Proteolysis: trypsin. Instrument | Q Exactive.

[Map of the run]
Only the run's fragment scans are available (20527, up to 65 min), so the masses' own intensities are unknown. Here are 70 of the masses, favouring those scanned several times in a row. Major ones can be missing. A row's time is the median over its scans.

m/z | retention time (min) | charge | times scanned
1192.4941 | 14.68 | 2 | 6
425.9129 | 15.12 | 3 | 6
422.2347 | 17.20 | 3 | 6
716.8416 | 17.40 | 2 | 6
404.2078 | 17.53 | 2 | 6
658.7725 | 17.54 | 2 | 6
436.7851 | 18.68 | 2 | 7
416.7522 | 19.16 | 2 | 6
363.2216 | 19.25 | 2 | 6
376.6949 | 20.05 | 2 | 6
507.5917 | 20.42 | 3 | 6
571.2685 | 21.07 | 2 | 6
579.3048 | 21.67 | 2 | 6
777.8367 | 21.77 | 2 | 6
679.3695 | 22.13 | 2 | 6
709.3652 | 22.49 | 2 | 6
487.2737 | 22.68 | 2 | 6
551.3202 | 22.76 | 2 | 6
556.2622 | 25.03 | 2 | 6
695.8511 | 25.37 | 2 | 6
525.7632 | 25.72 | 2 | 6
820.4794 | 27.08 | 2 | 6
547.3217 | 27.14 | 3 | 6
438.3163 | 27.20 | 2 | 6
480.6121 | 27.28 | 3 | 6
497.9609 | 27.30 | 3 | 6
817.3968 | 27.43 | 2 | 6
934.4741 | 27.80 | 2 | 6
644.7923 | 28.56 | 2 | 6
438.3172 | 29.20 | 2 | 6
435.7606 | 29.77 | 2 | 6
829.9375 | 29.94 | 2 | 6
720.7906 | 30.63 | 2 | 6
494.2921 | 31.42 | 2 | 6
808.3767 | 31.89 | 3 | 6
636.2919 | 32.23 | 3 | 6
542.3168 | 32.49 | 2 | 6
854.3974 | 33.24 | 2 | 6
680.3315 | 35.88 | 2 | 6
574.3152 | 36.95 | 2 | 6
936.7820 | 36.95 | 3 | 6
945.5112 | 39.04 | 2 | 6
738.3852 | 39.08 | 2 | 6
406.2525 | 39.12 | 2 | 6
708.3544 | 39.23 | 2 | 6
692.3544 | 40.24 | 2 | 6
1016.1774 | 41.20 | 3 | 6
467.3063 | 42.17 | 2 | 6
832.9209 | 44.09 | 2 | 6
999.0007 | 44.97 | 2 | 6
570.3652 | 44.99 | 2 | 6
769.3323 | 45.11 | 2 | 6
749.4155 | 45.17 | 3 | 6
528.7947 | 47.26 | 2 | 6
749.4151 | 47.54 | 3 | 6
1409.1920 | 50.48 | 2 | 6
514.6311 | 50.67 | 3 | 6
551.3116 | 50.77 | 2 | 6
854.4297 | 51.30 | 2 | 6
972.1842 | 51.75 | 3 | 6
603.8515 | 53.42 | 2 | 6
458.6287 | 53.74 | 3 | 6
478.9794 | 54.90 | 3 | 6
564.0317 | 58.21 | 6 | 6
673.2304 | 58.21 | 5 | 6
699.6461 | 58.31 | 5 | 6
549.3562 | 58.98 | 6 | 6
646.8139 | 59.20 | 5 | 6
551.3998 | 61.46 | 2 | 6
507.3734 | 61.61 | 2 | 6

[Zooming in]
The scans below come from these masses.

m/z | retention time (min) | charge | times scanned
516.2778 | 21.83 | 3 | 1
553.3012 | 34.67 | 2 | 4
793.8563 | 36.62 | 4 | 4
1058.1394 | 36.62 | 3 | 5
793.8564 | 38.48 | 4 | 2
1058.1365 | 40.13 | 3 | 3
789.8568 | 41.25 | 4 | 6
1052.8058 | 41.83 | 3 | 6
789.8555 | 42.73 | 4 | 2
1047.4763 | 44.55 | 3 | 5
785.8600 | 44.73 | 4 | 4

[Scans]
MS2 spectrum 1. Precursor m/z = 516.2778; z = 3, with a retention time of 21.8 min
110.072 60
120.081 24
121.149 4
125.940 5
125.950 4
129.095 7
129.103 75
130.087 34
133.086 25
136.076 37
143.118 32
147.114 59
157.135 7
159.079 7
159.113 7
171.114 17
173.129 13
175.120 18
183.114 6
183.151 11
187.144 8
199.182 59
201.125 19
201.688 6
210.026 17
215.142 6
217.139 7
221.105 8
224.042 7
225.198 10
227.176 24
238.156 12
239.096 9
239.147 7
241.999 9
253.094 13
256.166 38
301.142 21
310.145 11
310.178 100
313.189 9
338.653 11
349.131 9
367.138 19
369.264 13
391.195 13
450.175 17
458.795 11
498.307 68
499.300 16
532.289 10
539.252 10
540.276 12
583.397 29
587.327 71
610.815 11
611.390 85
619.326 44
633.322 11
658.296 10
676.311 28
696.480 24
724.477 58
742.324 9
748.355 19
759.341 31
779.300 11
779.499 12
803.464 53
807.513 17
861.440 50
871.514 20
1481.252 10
Top hit: RLVELLM[+15.9949]HNDYK
Match probability: 99%
Matched peaks: 147.11 = y1; 310.18 = y2; 539.25 = y4; 676.31 = y5; 369.26 = b3; 498.31 = b4; 611.39 = b5; 724.48 = b6; 871.51 = b7; 619.33 = b10²⁺; 129.10 = y1-H2O; 130.09 = y1-NH3; 658.30 = y5-H2O; 807.51 = b7-CH4SO; 610.82 = b10-NH3²⁺; 583.40 = a5; 696.48 = a6; 367.14 = int(HND); 110.07 = imm H; 136.08 = imm Y

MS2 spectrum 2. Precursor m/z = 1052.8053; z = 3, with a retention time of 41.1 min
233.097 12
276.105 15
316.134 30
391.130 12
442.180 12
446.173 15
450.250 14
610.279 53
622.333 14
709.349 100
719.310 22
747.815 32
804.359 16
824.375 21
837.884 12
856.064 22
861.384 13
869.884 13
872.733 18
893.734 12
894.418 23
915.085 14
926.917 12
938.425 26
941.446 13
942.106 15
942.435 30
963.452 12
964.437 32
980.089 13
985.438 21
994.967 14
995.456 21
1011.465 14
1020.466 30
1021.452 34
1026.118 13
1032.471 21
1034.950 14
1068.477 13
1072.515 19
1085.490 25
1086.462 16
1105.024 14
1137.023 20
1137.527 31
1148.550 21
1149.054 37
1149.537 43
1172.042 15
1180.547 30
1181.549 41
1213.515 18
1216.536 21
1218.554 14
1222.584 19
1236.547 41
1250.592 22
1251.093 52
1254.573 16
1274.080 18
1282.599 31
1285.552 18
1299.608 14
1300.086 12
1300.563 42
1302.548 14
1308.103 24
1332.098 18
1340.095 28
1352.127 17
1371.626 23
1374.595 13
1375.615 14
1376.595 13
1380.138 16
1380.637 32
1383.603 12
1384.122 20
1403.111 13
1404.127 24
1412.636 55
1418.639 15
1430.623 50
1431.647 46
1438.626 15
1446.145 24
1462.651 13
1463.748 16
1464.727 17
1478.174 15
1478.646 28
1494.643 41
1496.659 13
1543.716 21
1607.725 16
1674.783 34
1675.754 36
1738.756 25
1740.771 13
Top hit: TTMGSDGFSGLNHIMIGHSQM[+15.9949]NDVC[+57.0215]FQR
Match probability: 98%
Matched peaks: 450.25 = y3; 610.28 = y4; 709.35 = y5; 824.38 = y6; 938.43 = y7; 1213.52 = y9; 1300.56 = y10; 719.31 = y11²⁺; 1494.64 = y12; 747.82 = y12²⁺; 1607.73 = y13; 804.36 = y13²⁺; 1738.76 = y14; 869.88 = y14²⁺; 994.97 = y16²⁺; 1137.02 = y19²⁺; 1180.55 = y20²⁺; 1282.60 = y22²⁺; 1340.10 = y23²⁺; 1383.60 = y24²⁺; 985.44 = y26³⁺; 1418.64 = b14; 1274.08 = b24²⁺; 1021.45 = y8-CH4SO; 1236.55 = y10-CH4SO; 1430.62 = y12-CH4SO; 1543.72 = y13-CH4SO; 837.88 = y14-CH4SO²⁺; 861.38 = y14-NH3²⁺; 1105.02 = y19-CH4SO²⁺; 1148.55 = y20-CH4SO²⁺; 1172.04 = y20-NH3²⁺; 1250.59 = y22-CH4SO²⁺; 1308.10 = y23-CH4SO²⁺; 1374.60 = y24-H2O²⁺; 1403.11 = y25-H2O²⁺; 316.13 = b3-H2O; 963.45 = b19-H2O²⁺; 276.11 = int(MGS); 391.13 = int(MGSD); 1137.53 = y19²⁺ iso1; 1149.05 = y20-CH4SO²⁺ iso1; 1251.09 = y22-CH4SO²⁺ iso1

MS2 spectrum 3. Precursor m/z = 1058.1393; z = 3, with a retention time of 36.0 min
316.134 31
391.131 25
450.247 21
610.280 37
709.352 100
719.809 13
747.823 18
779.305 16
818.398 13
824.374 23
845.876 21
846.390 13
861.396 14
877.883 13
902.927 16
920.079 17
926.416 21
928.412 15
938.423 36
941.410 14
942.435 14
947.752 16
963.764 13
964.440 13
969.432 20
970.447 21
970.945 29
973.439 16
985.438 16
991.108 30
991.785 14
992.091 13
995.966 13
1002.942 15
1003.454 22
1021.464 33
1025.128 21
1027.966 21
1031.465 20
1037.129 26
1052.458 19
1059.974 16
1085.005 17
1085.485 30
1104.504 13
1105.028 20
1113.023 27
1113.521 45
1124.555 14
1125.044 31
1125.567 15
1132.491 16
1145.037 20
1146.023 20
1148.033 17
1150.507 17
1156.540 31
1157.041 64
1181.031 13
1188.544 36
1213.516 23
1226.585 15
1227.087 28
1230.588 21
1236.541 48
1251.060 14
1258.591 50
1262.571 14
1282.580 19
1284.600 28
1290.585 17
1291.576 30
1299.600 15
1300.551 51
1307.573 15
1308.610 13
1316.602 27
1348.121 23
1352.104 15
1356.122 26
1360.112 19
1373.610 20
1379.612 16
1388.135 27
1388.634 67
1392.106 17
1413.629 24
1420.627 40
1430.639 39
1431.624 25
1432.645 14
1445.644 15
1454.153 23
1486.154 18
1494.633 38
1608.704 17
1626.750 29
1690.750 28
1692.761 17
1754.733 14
Against scan 2, this peptide measures about 16.00 Da heavier. Shared peaks include scan 2's y4, y5, y6, y7, y9, y10, y12 and y12²⁺. Moved by the same mass, divided by the ion's charge: that scan's y14 to 1754.73, y14²⁺ to 877.88, y19²⁺ to 1145.04, y20²⁺ to 1188.54, y22²⁺ to 1290.59.
Top hit: TTMGSDGFSGLNHIM[+15.9949]IGHSQM[+15.9949]NDVC[+57.0215]FQR
Match probability: 99%
Matched peaks: 450.25 = y3; 610.28 = y4; 709.35 = y5; 824.37 = y6; 938.42 = y7; 1213.52 = y9; 1300.55 = y10; 1494.63 = y12; 747.82 = y12²⁺; 1754.73 = y14; 877.88 = y14²⁺; 1002.94 = y16²⁺; 1059.97 = y17²⁺; 1145.04 = y19²⁺; 1188.54 = y20²⁺; 1290.59 = y22²⁺; 1348.12 = y23²⁺; 1021.46 = y8-CH4SO; 1373.61 = y11-CH4SO; 1430.64 = y12-CH4SO; 1690.75 = y14-CH4SO; 845.88 = y14-CH4SO²⁺; 1113.02 = y19-CH4SO²⁺; 1156.54 = y20-CH4SO²⁺; 1258.59 = y22-CH4SO²⁺; 316.13 = b3-H2O; 779.31 = b8-H2O; 1150.51 = b12-H2O; 928.41 = b18-NH3²⁺; 1052.46 = p-NH3³⁺; 391.13 = int(MGSD); 1113.52 = y19-CH4SO²⁺ iso1; 1157.04 = y20-CH4SO²⁺ iso1

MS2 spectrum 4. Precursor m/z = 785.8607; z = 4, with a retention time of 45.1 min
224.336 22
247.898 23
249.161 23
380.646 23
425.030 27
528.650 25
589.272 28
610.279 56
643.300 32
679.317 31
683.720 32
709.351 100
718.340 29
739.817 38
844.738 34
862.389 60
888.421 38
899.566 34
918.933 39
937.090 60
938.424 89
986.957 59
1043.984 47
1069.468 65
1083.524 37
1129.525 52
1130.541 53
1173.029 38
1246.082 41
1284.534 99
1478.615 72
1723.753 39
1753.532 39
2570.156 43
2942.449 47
Relative to scan 2, this peptide measures about 15.98 Da lighter. Shared peaks include scan 2's y4, y5 and y7. Moved by the same mass, divided by the ion's charge: scan 2's y12²⁺ to 739.82, y16²⁺ to 986.96.
Top hit: TTMGSDGFSGLNHIMIGHSQMNDVC[+57.0215]FQR
Match probability: 90%
Matched peaks: 610.28 = y4; 709.35 = y5; 938.42 = y7; 1069.47 = y8; 1284.53 = y10; 1478.62 = y12; 739.82 = y12²⁺; 986.96 = y16²⁺; 1043.98 = y17²⁺; 1246.08 = y21²⁺; 888.42 = y23³⁺

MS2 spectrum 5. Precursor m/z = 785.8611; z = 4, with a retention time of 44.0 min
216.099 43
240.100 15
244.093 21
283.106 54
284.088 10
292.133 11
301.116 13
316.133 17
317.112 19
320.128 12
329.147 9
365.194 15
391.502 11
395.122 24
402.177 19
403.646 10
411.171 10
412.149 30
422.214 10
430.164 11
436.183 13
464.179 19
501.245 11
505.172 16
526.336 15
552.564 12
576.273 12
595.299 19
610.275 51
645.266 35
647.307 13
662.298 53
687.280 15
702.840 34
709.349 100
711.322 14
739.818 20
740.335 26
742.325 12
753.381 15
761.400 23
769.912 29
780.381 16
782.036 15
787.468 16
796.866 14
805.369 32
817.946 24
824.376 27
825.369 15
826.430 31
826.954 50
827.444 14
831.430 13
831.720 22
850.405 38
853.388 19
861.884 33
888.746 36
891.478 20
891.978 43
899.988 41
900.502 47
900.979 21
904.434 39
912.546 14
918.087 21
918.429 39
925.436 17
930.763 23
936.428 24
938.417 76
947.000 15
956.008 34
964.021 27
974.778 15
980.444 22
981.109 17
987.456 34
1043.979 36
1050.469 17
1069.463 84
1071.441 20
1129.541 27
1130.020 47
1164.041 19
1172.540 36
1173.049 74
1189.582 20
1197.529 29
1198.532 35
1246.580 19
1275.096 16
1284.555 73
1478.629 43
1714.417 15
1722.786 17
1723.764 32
The same precursor as scan 4. The peaks in common include scan 4's y4, y5, y7, y8, y10, y12, y12²⁺ and y17²⁺.
Top hit: TTMGSDGFSGLNHIMIGHSQMNDVC[+57.0215]FQR
Match probability: 90%
Matched peaks: 610.28 = y4; 709.35 = y5; 824.38 = y6; 938.42 = y7; 1069.46 = y8; 1197.53 = y9; 1284.56 = y10; 711.32 = y11²⁺; 1478.63 = y12; 739.82 = y12²⁺; 1722.79 = y14; 861.88 = y14²⁺; 918.43 = y15²⁺; 1043.98 = y17²⁺; 1172.54 = y20²⁺; 782.04 = y20³⁺; 936.43 = y25³⁺; 1164.04 = y20-NH3²⁺; 316.13 = b3-H2O; 292.13 = int(GFS); 317.11 = int(GSDG); 320.13 = int(DGF); 329.15 = int(NDV); 365.19 = int(LNH); 1173.05 = y20²⁺ iso1; 1198.53 = y9 iso1

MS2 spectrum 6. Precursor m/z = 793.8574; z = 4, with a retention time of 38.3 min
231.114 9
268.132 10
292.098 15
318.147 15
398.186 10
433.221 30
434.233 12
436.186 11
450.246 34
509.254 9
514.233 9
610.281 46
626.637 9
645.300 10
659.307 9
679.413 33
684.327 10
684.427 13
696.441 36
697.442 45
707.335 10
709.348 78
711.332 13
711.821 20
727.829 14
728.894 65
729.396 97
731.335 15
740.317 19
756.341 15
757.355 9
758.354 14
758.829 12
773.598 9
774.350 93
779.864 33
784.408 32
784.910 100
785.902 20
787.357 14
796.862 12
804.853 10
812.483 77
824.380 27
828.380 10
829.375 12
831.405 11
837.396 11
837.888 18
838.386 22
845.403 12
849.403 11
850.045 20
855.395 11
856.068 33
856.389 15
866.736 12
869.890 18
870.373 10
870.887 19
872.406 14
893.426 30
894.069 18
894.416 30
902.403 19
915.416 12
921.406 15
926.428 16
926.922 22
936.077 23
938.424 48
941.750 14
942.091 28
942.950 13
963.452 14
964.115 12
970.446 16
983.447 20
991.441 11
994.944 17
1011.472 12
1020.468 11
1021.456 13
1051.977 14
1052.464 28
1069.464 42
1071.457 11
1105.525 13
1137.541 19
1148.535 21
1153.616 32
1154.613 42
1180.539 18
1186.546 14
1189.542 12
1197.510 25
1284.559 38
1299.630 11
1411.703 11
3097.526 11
Same neutral mass as scan 3, at another charge, but 2 min later. A modification may sit on another residue here, which would move the fragments between the two sites. Shared peaks include that scan's y3, y4, y5, y6 and y7.
Top hit: TTM[+15.9949]GSDGFSGLNHIM[+15.9949]IGHSQMNDVC[+57.0215]FQR
Match probability: 99%
Matched peaks: 450.25 = y3; 610.28 = y4; 709.35 = y5; 824.38 = y6; 938.42 = y7; 1069.46 = y8; 1197.51 = y9; 1284.56 = y10; 869.89 = y14²⁺; 926.43 = y15²⁺; 994.94 = y16²⁺; 1051.98 = y17²⁺; 758.35 = y19³⁺; 1180.54 = y20²⁺; 787.36 = y20³⁺; 855.40 = y22³⁺; 941.75 = y25³⁺; 1052.46 = b20²⁺; 433.22 = y3-NH3; 921.41 = y7-NH3; 292.10 = int(M[+15.9949]GS); 318.15 = int(M[+15.9949]IG); 398.19 = int(HIM[+15.9949]); 926.92 = y15²⁺ iso1; 942.09 = y25³⁺ iso1

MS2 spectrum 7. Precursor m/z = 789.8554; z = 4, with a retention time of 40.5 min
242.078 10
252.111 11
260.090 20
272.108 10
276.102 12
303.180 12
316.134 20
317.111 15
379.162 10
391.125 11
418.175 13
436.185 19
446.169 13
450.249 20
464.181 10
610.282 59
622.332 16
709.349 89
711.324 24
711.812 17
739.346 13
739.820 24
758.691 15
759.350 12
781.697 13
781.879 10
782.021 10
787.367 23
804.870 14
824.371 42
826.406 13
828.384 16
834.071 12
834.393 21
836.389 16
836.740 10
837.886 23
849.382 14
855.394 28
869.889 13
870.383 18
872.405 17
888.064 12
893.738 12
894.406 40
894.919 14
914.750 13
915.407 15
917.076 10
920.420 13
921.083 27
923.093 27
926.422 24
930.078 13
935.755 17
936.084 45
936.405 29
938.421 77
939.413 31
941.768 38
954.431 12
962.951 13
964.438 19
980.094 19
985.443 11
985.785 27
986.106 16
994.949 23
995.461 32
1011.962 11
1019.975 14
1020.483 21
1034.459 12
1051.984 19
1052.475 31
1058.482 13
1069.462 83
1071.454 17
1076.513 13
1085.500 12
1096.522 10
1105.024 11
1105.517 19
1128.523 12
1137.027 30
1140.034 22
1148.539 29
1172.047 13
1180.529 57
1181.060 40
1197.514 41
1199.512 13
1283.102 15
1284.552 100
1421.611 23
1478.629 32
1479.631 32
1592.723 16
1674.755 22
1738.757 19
Same neutral mass as scan 2, in a different charge state. A modification may sit on another residue here, which would move the fragments between the two sites. The peaks in common include scan 2's y5, y6, y7, y14, y14²⁺, y16²⁺, y19²⁺ and y26³⁺.
Top hit: TTMGSDGFSGLNHIM[+15.9949]IGHSQMNDVC[+57.0215]FQR
Match probability: 99%
Matched peaks: 303.18 = y2; 450.25 = y3; 610.28 = y4; 709.35 = y5; 824.37 = y6; 938.42 = y7; 1069.46 = y8; 1197.51 = y9; 1284.55 = y10; 1421.61 = y11; 1478.63 = y12; 739.82 = y12²⁺; 1738.76 = y14; 869.89 = y14²⁺; 926.42 = y15²⁺; 994.95 = y16²⁺; 1051.98 = y17²⁺; 739.35 = y18³⁺; 1137.03 = y19²⁺; 787.37 = y20³⁺; 836.39 = y21³⁺; 855.39 = y22³⁺; 893.74 = y23³⁺; 985.44 = y26³⁺; 1674.76 = y14-CH4SO; 837.89 = y14-CH4SO²⁺; 962.95 = y16-CH4SO²⁺; 1019.98 = y17-CH4SO²⁺; 1105.02 = y19-CH4SO²⁺; 1128.52 = y19-NH3²⁺; 316.13 = b3-H2O; 242.08 = int(GSD-H2O); 252.11 = int(NH); 260.09 = int(GSD); 276.10 = int(MGS); 317.11 = int(GSDG); 985.79 = y26³⁺ iso1; 1020.48 = y17-CH4SO²⁺ iso1; 1105.52 = y19-CH4SO²⁺ iso1; 1479.63 = y12 iso1

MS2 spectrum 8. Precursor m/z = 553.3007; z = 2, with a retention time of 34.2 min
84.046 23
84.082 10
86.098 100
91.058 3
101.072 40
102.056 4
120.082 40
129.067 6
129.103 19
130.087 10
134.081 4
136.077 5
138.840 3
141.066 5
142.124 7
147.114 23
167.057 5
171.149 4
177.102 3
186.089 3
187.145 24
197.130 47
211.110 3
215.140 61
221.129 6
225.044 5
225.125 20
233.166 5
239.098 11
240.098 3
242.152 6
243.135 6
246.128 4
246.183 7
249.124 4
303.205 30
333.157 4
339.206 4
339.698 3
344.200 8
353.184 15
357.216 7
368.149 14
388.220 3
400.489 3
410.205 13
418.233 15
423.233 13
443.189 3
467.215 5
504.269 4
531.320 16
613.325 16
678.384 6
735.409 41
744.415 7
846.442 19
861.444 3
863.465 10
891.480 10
Top hit: ELQGFLDGVK
Match probability: 99%
Matched peaks: 147.11 = y1; 246.18 = y2; 303.21 = y3; 418.23 = y4; 531.32 = y5; 678.38 = y6; 339.70 = y6²⁺; 735.41 = y7; 863.47 = y8; 243.14 = b2; 129.10 = y1-H2O; 130.09 = y1-NH3; 846.44 = y8-NH3; 423.23 = y8-H2O²⁺; 225.13 = b2-H2O; 353.18 = b3-H2O; 410.21 = b4-H2O; 102.06 = a1; 215.14 = a2; 186.09 = int(QG); 242.15 = int(LQ); 333.16 = int(QGF); 84.05 = imm E-H2O; 84.08 = imm K-NH3; 86.10 = imm L/I; 101.07 = imm Q; 120.08 = imm F

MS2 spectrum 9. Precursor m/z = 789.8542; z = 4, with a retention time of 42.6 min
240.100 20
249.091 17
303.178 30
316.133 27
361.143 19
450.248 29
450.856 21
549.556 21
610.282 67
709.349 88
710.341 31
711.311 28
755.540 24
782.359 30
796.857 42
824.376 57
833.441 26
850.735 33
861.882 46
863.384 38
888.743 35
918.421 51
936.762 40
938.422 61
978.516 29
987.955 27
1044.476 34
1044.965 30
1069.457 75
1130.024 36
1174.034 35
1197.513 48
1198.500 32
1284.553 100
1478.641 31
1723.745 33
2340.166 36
Same precursor as scan 7, but 2 min later. A modification may sit on another residue here, which would move the fragments between the two sites. Shared peaks include that scan's y4, y5, y6, y7, y8, y9, y10 and y12.
Top hit: TTM[+15.9949]GSDGFSGLNHIMIGHSQMNDVC[+57.0215]FQR
Match probability: 80%
Other candidates: TTMGSDGFSGLNHIM[+15.9949]IGHSQMNDVC[+57.0215]FQR - 5%
Matched peaks, taking the likeliest candidate: 303.18 = y2; 450.25 = y3; 610.28 = y4; 709.35 = y5; 824.38 = y6; 938.42 = y7; 1069.46 = y8; 1197.51 = y9; 1284.55 = y10; 711.31 = y11²⁺; 1478.64 = y12; 861.88 = y14²⁺; 918.42 = y15²⁺; 1044.48 = b20²⁺; 249.09 = int(TM[+15.9949])

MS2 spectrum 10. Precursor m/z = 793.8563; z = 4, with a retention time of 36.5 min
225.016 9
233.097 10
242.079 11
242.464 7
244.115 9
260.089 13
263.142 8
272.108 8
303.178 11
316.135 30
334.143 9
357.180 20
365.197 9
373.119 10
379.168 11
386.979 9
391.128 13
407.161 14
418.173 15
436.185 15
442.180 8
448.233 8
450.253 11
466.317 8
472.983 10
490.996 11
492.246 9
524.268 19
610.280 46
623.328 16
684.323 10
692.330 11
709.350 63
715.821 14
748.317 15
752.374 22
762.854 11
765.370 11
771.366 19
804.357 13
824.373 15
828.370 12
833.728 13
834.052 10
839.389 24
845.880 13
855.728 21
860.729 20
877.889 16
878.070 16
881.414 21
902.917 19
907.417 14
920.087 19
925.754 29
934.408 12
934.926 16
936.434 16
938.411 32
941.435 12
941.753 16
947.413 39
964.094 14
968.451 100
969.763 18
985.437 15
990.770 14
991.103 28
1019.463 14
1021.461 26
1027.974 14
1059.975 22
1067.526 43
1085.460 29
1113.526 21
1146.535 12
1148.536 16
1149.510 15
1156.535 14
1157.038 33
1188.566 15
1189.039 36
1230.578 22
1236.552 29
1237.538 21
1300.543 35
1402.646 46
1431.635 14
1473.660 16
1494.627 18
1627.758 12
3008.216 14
Same neutral mass as scan 3, at another charge and at about the same time. Recurring here: that scan's y4, y5, y6, y7, y10, y12, y14²⁺ and y17²⁺.
Top hit: TTMGSDGFSGLNHIM[+15.9949]IGHSQM[+15.9949]NDVC[+57.0215]FQR
Match probability: 99%
Matched peaks: 303.18 = y2; 450.25 = y3; 610.28 = y4; 709.35 = y5; 824.37 = y6; 938.41 = y7; 1085.46 = y8; 1300.54 = y10; 1494.63 = y12; 804.36 = y13²⁺; 877.89 = y14²⁺; 934.41 = y15²⁺; 1059.98 = y17²⁺; 860.73 = y22³⁺; 990.77 = y26³⁺; 334.14 = b3; 692.33 = y5-NH3; 1021.46 = y8-CH4SO; 1149.51 = y9-CH4SO; 1236.55 = y10-CH4SO; 845.88 = y14-CH4SO²⁺; 1027.97 = y17-CH4SO²⁺; 316.14 = b3-H2O; 242.08 = int(GSD-H2O); 260.09 = int(GSD); 365.20 = int(LNH); 391.13 = int(MGSD); 407.16 = int(SDGF); 991.10 = y26³⁺ iso1

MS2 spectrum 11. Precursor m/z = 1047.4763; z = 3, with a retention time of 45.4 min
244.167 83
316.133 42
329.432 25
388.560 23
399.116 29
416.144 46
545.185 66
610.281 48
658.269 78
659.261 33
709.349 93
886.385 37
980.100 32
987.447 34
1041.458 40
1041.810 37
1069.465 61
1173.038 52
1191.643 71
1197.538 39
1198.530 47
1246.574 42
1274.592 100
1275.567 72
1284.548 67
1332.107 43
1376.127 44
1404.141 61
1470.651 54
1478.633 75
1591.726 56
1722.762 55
The same neutral mass as scan 4, at another charge and at about the same time. Shared peaks include that scan's y4, y5, y8, y10 and y12.
Top hit: TTMGSDGFSGLNHIMIGHSQMNDVC[+57.0215]FQR
Match probability: 90%
Matched peaks: 610.28 = y4; 709.35 = y5; 1069.47 = y8; 1284.55 = y10; 1478.63 = y12; 1591.73 = y13; 1722.76 = y14; 1274.59 = y22²⁺; 1332.11 = y23²⁺; 1404.14 = y25²⁺; 980.10 = y26³⁺; 316.13 = b3-H2O; 1041.46 = p-H2O³⁺

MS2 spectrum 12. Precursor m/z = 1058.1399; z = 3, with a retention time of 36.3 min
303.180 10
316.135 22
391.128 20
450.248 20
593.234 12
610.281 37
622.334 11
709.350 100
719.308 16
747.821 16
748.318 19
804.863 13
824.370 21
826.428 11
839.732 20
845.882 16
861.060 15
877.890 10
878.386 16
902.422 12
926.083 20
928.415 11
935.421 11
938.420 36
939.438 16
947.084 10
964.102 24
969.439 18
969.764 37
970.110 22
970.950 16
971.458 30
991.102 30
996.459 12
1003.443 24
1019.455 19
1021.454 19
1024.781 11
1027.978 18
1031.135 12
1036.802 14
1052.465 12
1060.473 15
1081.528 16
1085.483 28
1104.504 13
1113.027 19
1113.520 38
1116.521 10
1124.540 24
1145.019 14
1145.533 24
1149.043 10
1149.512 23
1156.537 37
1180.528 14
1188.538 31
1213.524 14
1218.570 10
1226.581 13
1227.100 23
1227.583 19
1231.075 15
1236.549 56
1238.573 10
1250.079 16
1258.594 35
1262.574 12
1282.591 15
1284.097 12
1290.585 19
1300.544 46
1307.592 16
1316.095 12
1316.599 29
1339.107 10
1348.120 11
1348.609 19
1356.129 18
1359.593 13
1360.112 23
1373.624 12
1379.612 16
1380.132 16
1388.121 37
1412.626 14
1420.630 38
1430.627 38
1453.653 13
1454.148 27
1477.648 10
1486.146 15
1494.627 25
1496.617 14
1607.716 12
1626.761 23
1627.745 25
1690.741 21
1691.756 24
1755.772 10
Same neutral mass as scan 10, in a different charge state and at about the same time. The peaks in common include scan 10's y3, y4, y5, y6, y7, y10, y12 and y14²⁺.
Top hit: TTMGSDGFSGLNHIM[+15.9949]IGHSQM[+15.9949]NDVC[+57.0215]FQR
Match probability: 99%
Matched peaks: 303.18 = y2; 450.25 = y3; 610.28 = y4; 709.35 = y5; 824.37 = y6; 938.42 = y7; 1213.52 = y9; 1300.54 = y10; 719.31 = y11²⁺; 1494.63 = y12; 747.82 = y12²⁺; 1607.72 = y13; 877.89 = y14²⁺; 1116.52 = y18²⁺; 1145.02 = y19²⁺; 1188.54 = y20²⁺; 1290.59 = y22²⁺; 1348.12 = y23²⁺; 947.08 = y25³⁺; 593.23 = b6; 1021.45 = y8-CH4SO; 1149.51 = y9-CH4SO; 1236.55 = y10-CH4SO; 1430.63 = y12-CH4SO; 845.88 = y14-CH4SO²⁺; 1113.03 = y19-CH4SO²⁺; 1156.54 = y20-CH4SO²⁺; 1258.59 = y22-CH4SO²⁺; 1316.10 = y23-CH4SO²⁺; 1339.11 = y23-H2O²⁺; 316.14 = b3-H2O; 928.42 = b18-NH3²⁺; 971.46 = b19-H2O²⁺; 1036.80 = p-CH4SO³⁺; 1052.47 = p-NH3³⁺; 391.13 = int(MGSD); 748.32 = y12²⁺ iso1; 878.39 = y14²⁺ iso1; 1113.52 = y19-CH4SO²⁺ iso1; 1316.60 = y23-CH4SO²⁺ iso1

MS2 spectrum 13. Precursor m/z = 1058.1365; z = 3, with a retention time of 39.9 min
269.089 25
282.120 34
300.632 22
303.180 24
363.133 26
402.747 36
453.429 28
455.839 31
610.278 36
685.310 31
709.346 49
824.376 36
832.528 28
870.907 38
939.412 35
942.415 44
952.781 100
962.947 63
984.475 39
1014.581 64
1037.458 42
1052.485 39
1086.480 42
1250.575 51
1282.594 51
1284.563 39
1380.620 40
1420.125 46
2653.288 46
Same precursor as scan 3, but 4 min later. A modification may sit on another residue here, which would move the fragments between the two sites. Shared peaks include that scan's y4, y5 and y6.
Top hit: TTM[+15.9949]GSDGFSGLNHIM[+15.9949]IGHSQMNDVC[+57.0215]FQR
Match probability: 90%
Matched peaks: 303.18 = y2; 610.28 = y4; 709.35 = y5; 824.38 = y6; 1284.56 = y10; 1282.59 = y22²⁺; 1052.49 = b20²⁺; 282.12 = int(GHS)

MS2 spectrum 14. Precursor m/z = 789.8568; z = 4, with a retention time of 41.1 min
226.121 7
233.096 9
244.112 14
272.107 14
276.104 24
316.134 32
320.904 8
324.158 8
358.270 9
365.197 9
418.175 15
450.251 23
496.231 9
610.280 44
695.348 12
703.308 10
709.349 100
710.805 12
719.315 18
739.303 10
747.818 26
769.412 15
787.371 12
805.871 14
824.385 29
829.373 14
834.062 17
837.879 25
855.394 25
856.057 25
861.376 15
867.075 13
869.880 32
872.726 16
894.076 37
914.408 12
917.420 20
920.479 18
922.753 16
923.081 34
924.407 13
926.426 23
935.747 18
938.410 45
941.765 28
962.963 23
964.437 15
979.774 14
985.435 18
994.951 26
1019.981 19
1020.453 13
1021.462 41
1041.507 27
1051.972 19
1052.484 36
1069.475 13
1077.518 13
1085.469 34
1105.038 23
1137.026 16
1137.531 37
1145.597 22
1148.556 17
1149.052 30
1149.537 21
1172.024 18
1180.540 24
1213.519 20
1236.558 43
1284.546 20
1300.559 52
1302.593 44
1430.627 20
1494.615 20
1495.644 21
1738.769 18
The same neutral mass as scan 2, in a different charge state and at about the same time. Recurring here: that scan's y12, y12²⁺, y14, y14²⁺, y16²⁺, y19²⁺, y20²⁺ and y26³⁺.
Top hit: TTMGSDGFSGLNHIMIGHSQM[+15.9949]NDVC[+57.0215]FQR
Match probability: 99%
Matched peaks: 450.25 = y3; 610.28 = y4; 709.35 = y5; 824.39 = y6; 938.41 = y7; 1085.47 = y8; 1213.52 = y9; 1300.56 = y10; 719.32 = y11²⁺; 1494.62 = y12; 747.82 = y12²⁺; 1738.77 = y14; 869.88 = y14²⁺; 926.43 = y15²⁺; 994.95 = y16²⁺; 1051.97 = y17²⁺; 1137.03 = y19²⁺; 1180.54 = y20²⁺; 787.37 = y20³⁺; 855.39 = y22³⁺; 922.75 = y24³⁺; 941.77 = y25³⁺; 985.44 = y26³⁺; 1021.46 = y8-CH4SO; 1236.56 = y10-CH4SO; 710.81 = y11-NH3²⁺; 1430.63 = y12-CH4SO; 739.30 = y12-NH3²⁺; 837.88 = y14-CH4SO²⁺; 861.38 = y14-NH3²⁺; 917.42 = y15-H2O²⁺; 1019.98 = y17-CH4SO²⁺; 1172.02 = y20-NH3²⁺; 316.13 = b3-H2O; 233.10 = int(TM); 276.10 = int(QM[+15.9949]); 365.20 = int(LNH); 923.08 = y24³⁺ iso1; 1137.53 = y19²⁺ iso1

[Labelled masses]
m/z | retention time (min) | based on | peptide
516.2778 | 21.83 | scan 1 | RLVELLM[+15.9949]HNDYK
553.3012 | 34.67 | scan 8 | ELQGFLDGVK
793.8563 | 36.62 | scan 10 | TTMGSDGFSGLNHIM[+15.9949]IGHSQM[+15.9949]NDVC[+57.0215]FQR
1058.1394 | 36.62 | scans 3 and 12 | TTMGSDGFSGLNHIM[+15.9949]IGHSQM[+15.9949]NDVC[+57.0215]FQR
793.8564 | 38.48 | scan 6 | TTM[+15.9949]GSDGFSGLNHIM[+15.9949]IGHSQMNDVC[+57.0215]FQR
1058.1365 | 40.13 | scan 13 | TTM[+15.9949]GSDGFSGLNHIM[+15.9949]IGHSQMNDVC[+57.0215]FQR
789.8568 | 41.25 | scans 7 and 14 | TTMGSDGFSGLNHIM[+15.9949]IGHSQMNDVC[+57.0215]FQR
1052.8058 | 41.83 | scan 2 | TTMGSDGFSGLNHIMIGHSQM[+15.9949]NDVC[+57.0215]FQR
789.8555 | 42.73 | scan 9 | TTM[+15.9949]GSDGFSGLNHIMIGHSQMNDVC[+57.0215]FQR (site uncertain)
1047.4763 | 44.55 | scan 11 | TTMGSDGFSGLNHIMIGHSQMNDVC[+57.0215]FQR
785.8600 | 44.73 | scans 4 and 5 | TTMGSDGFSGLNHIMIGHSQMNDVC[+57.0215]FQR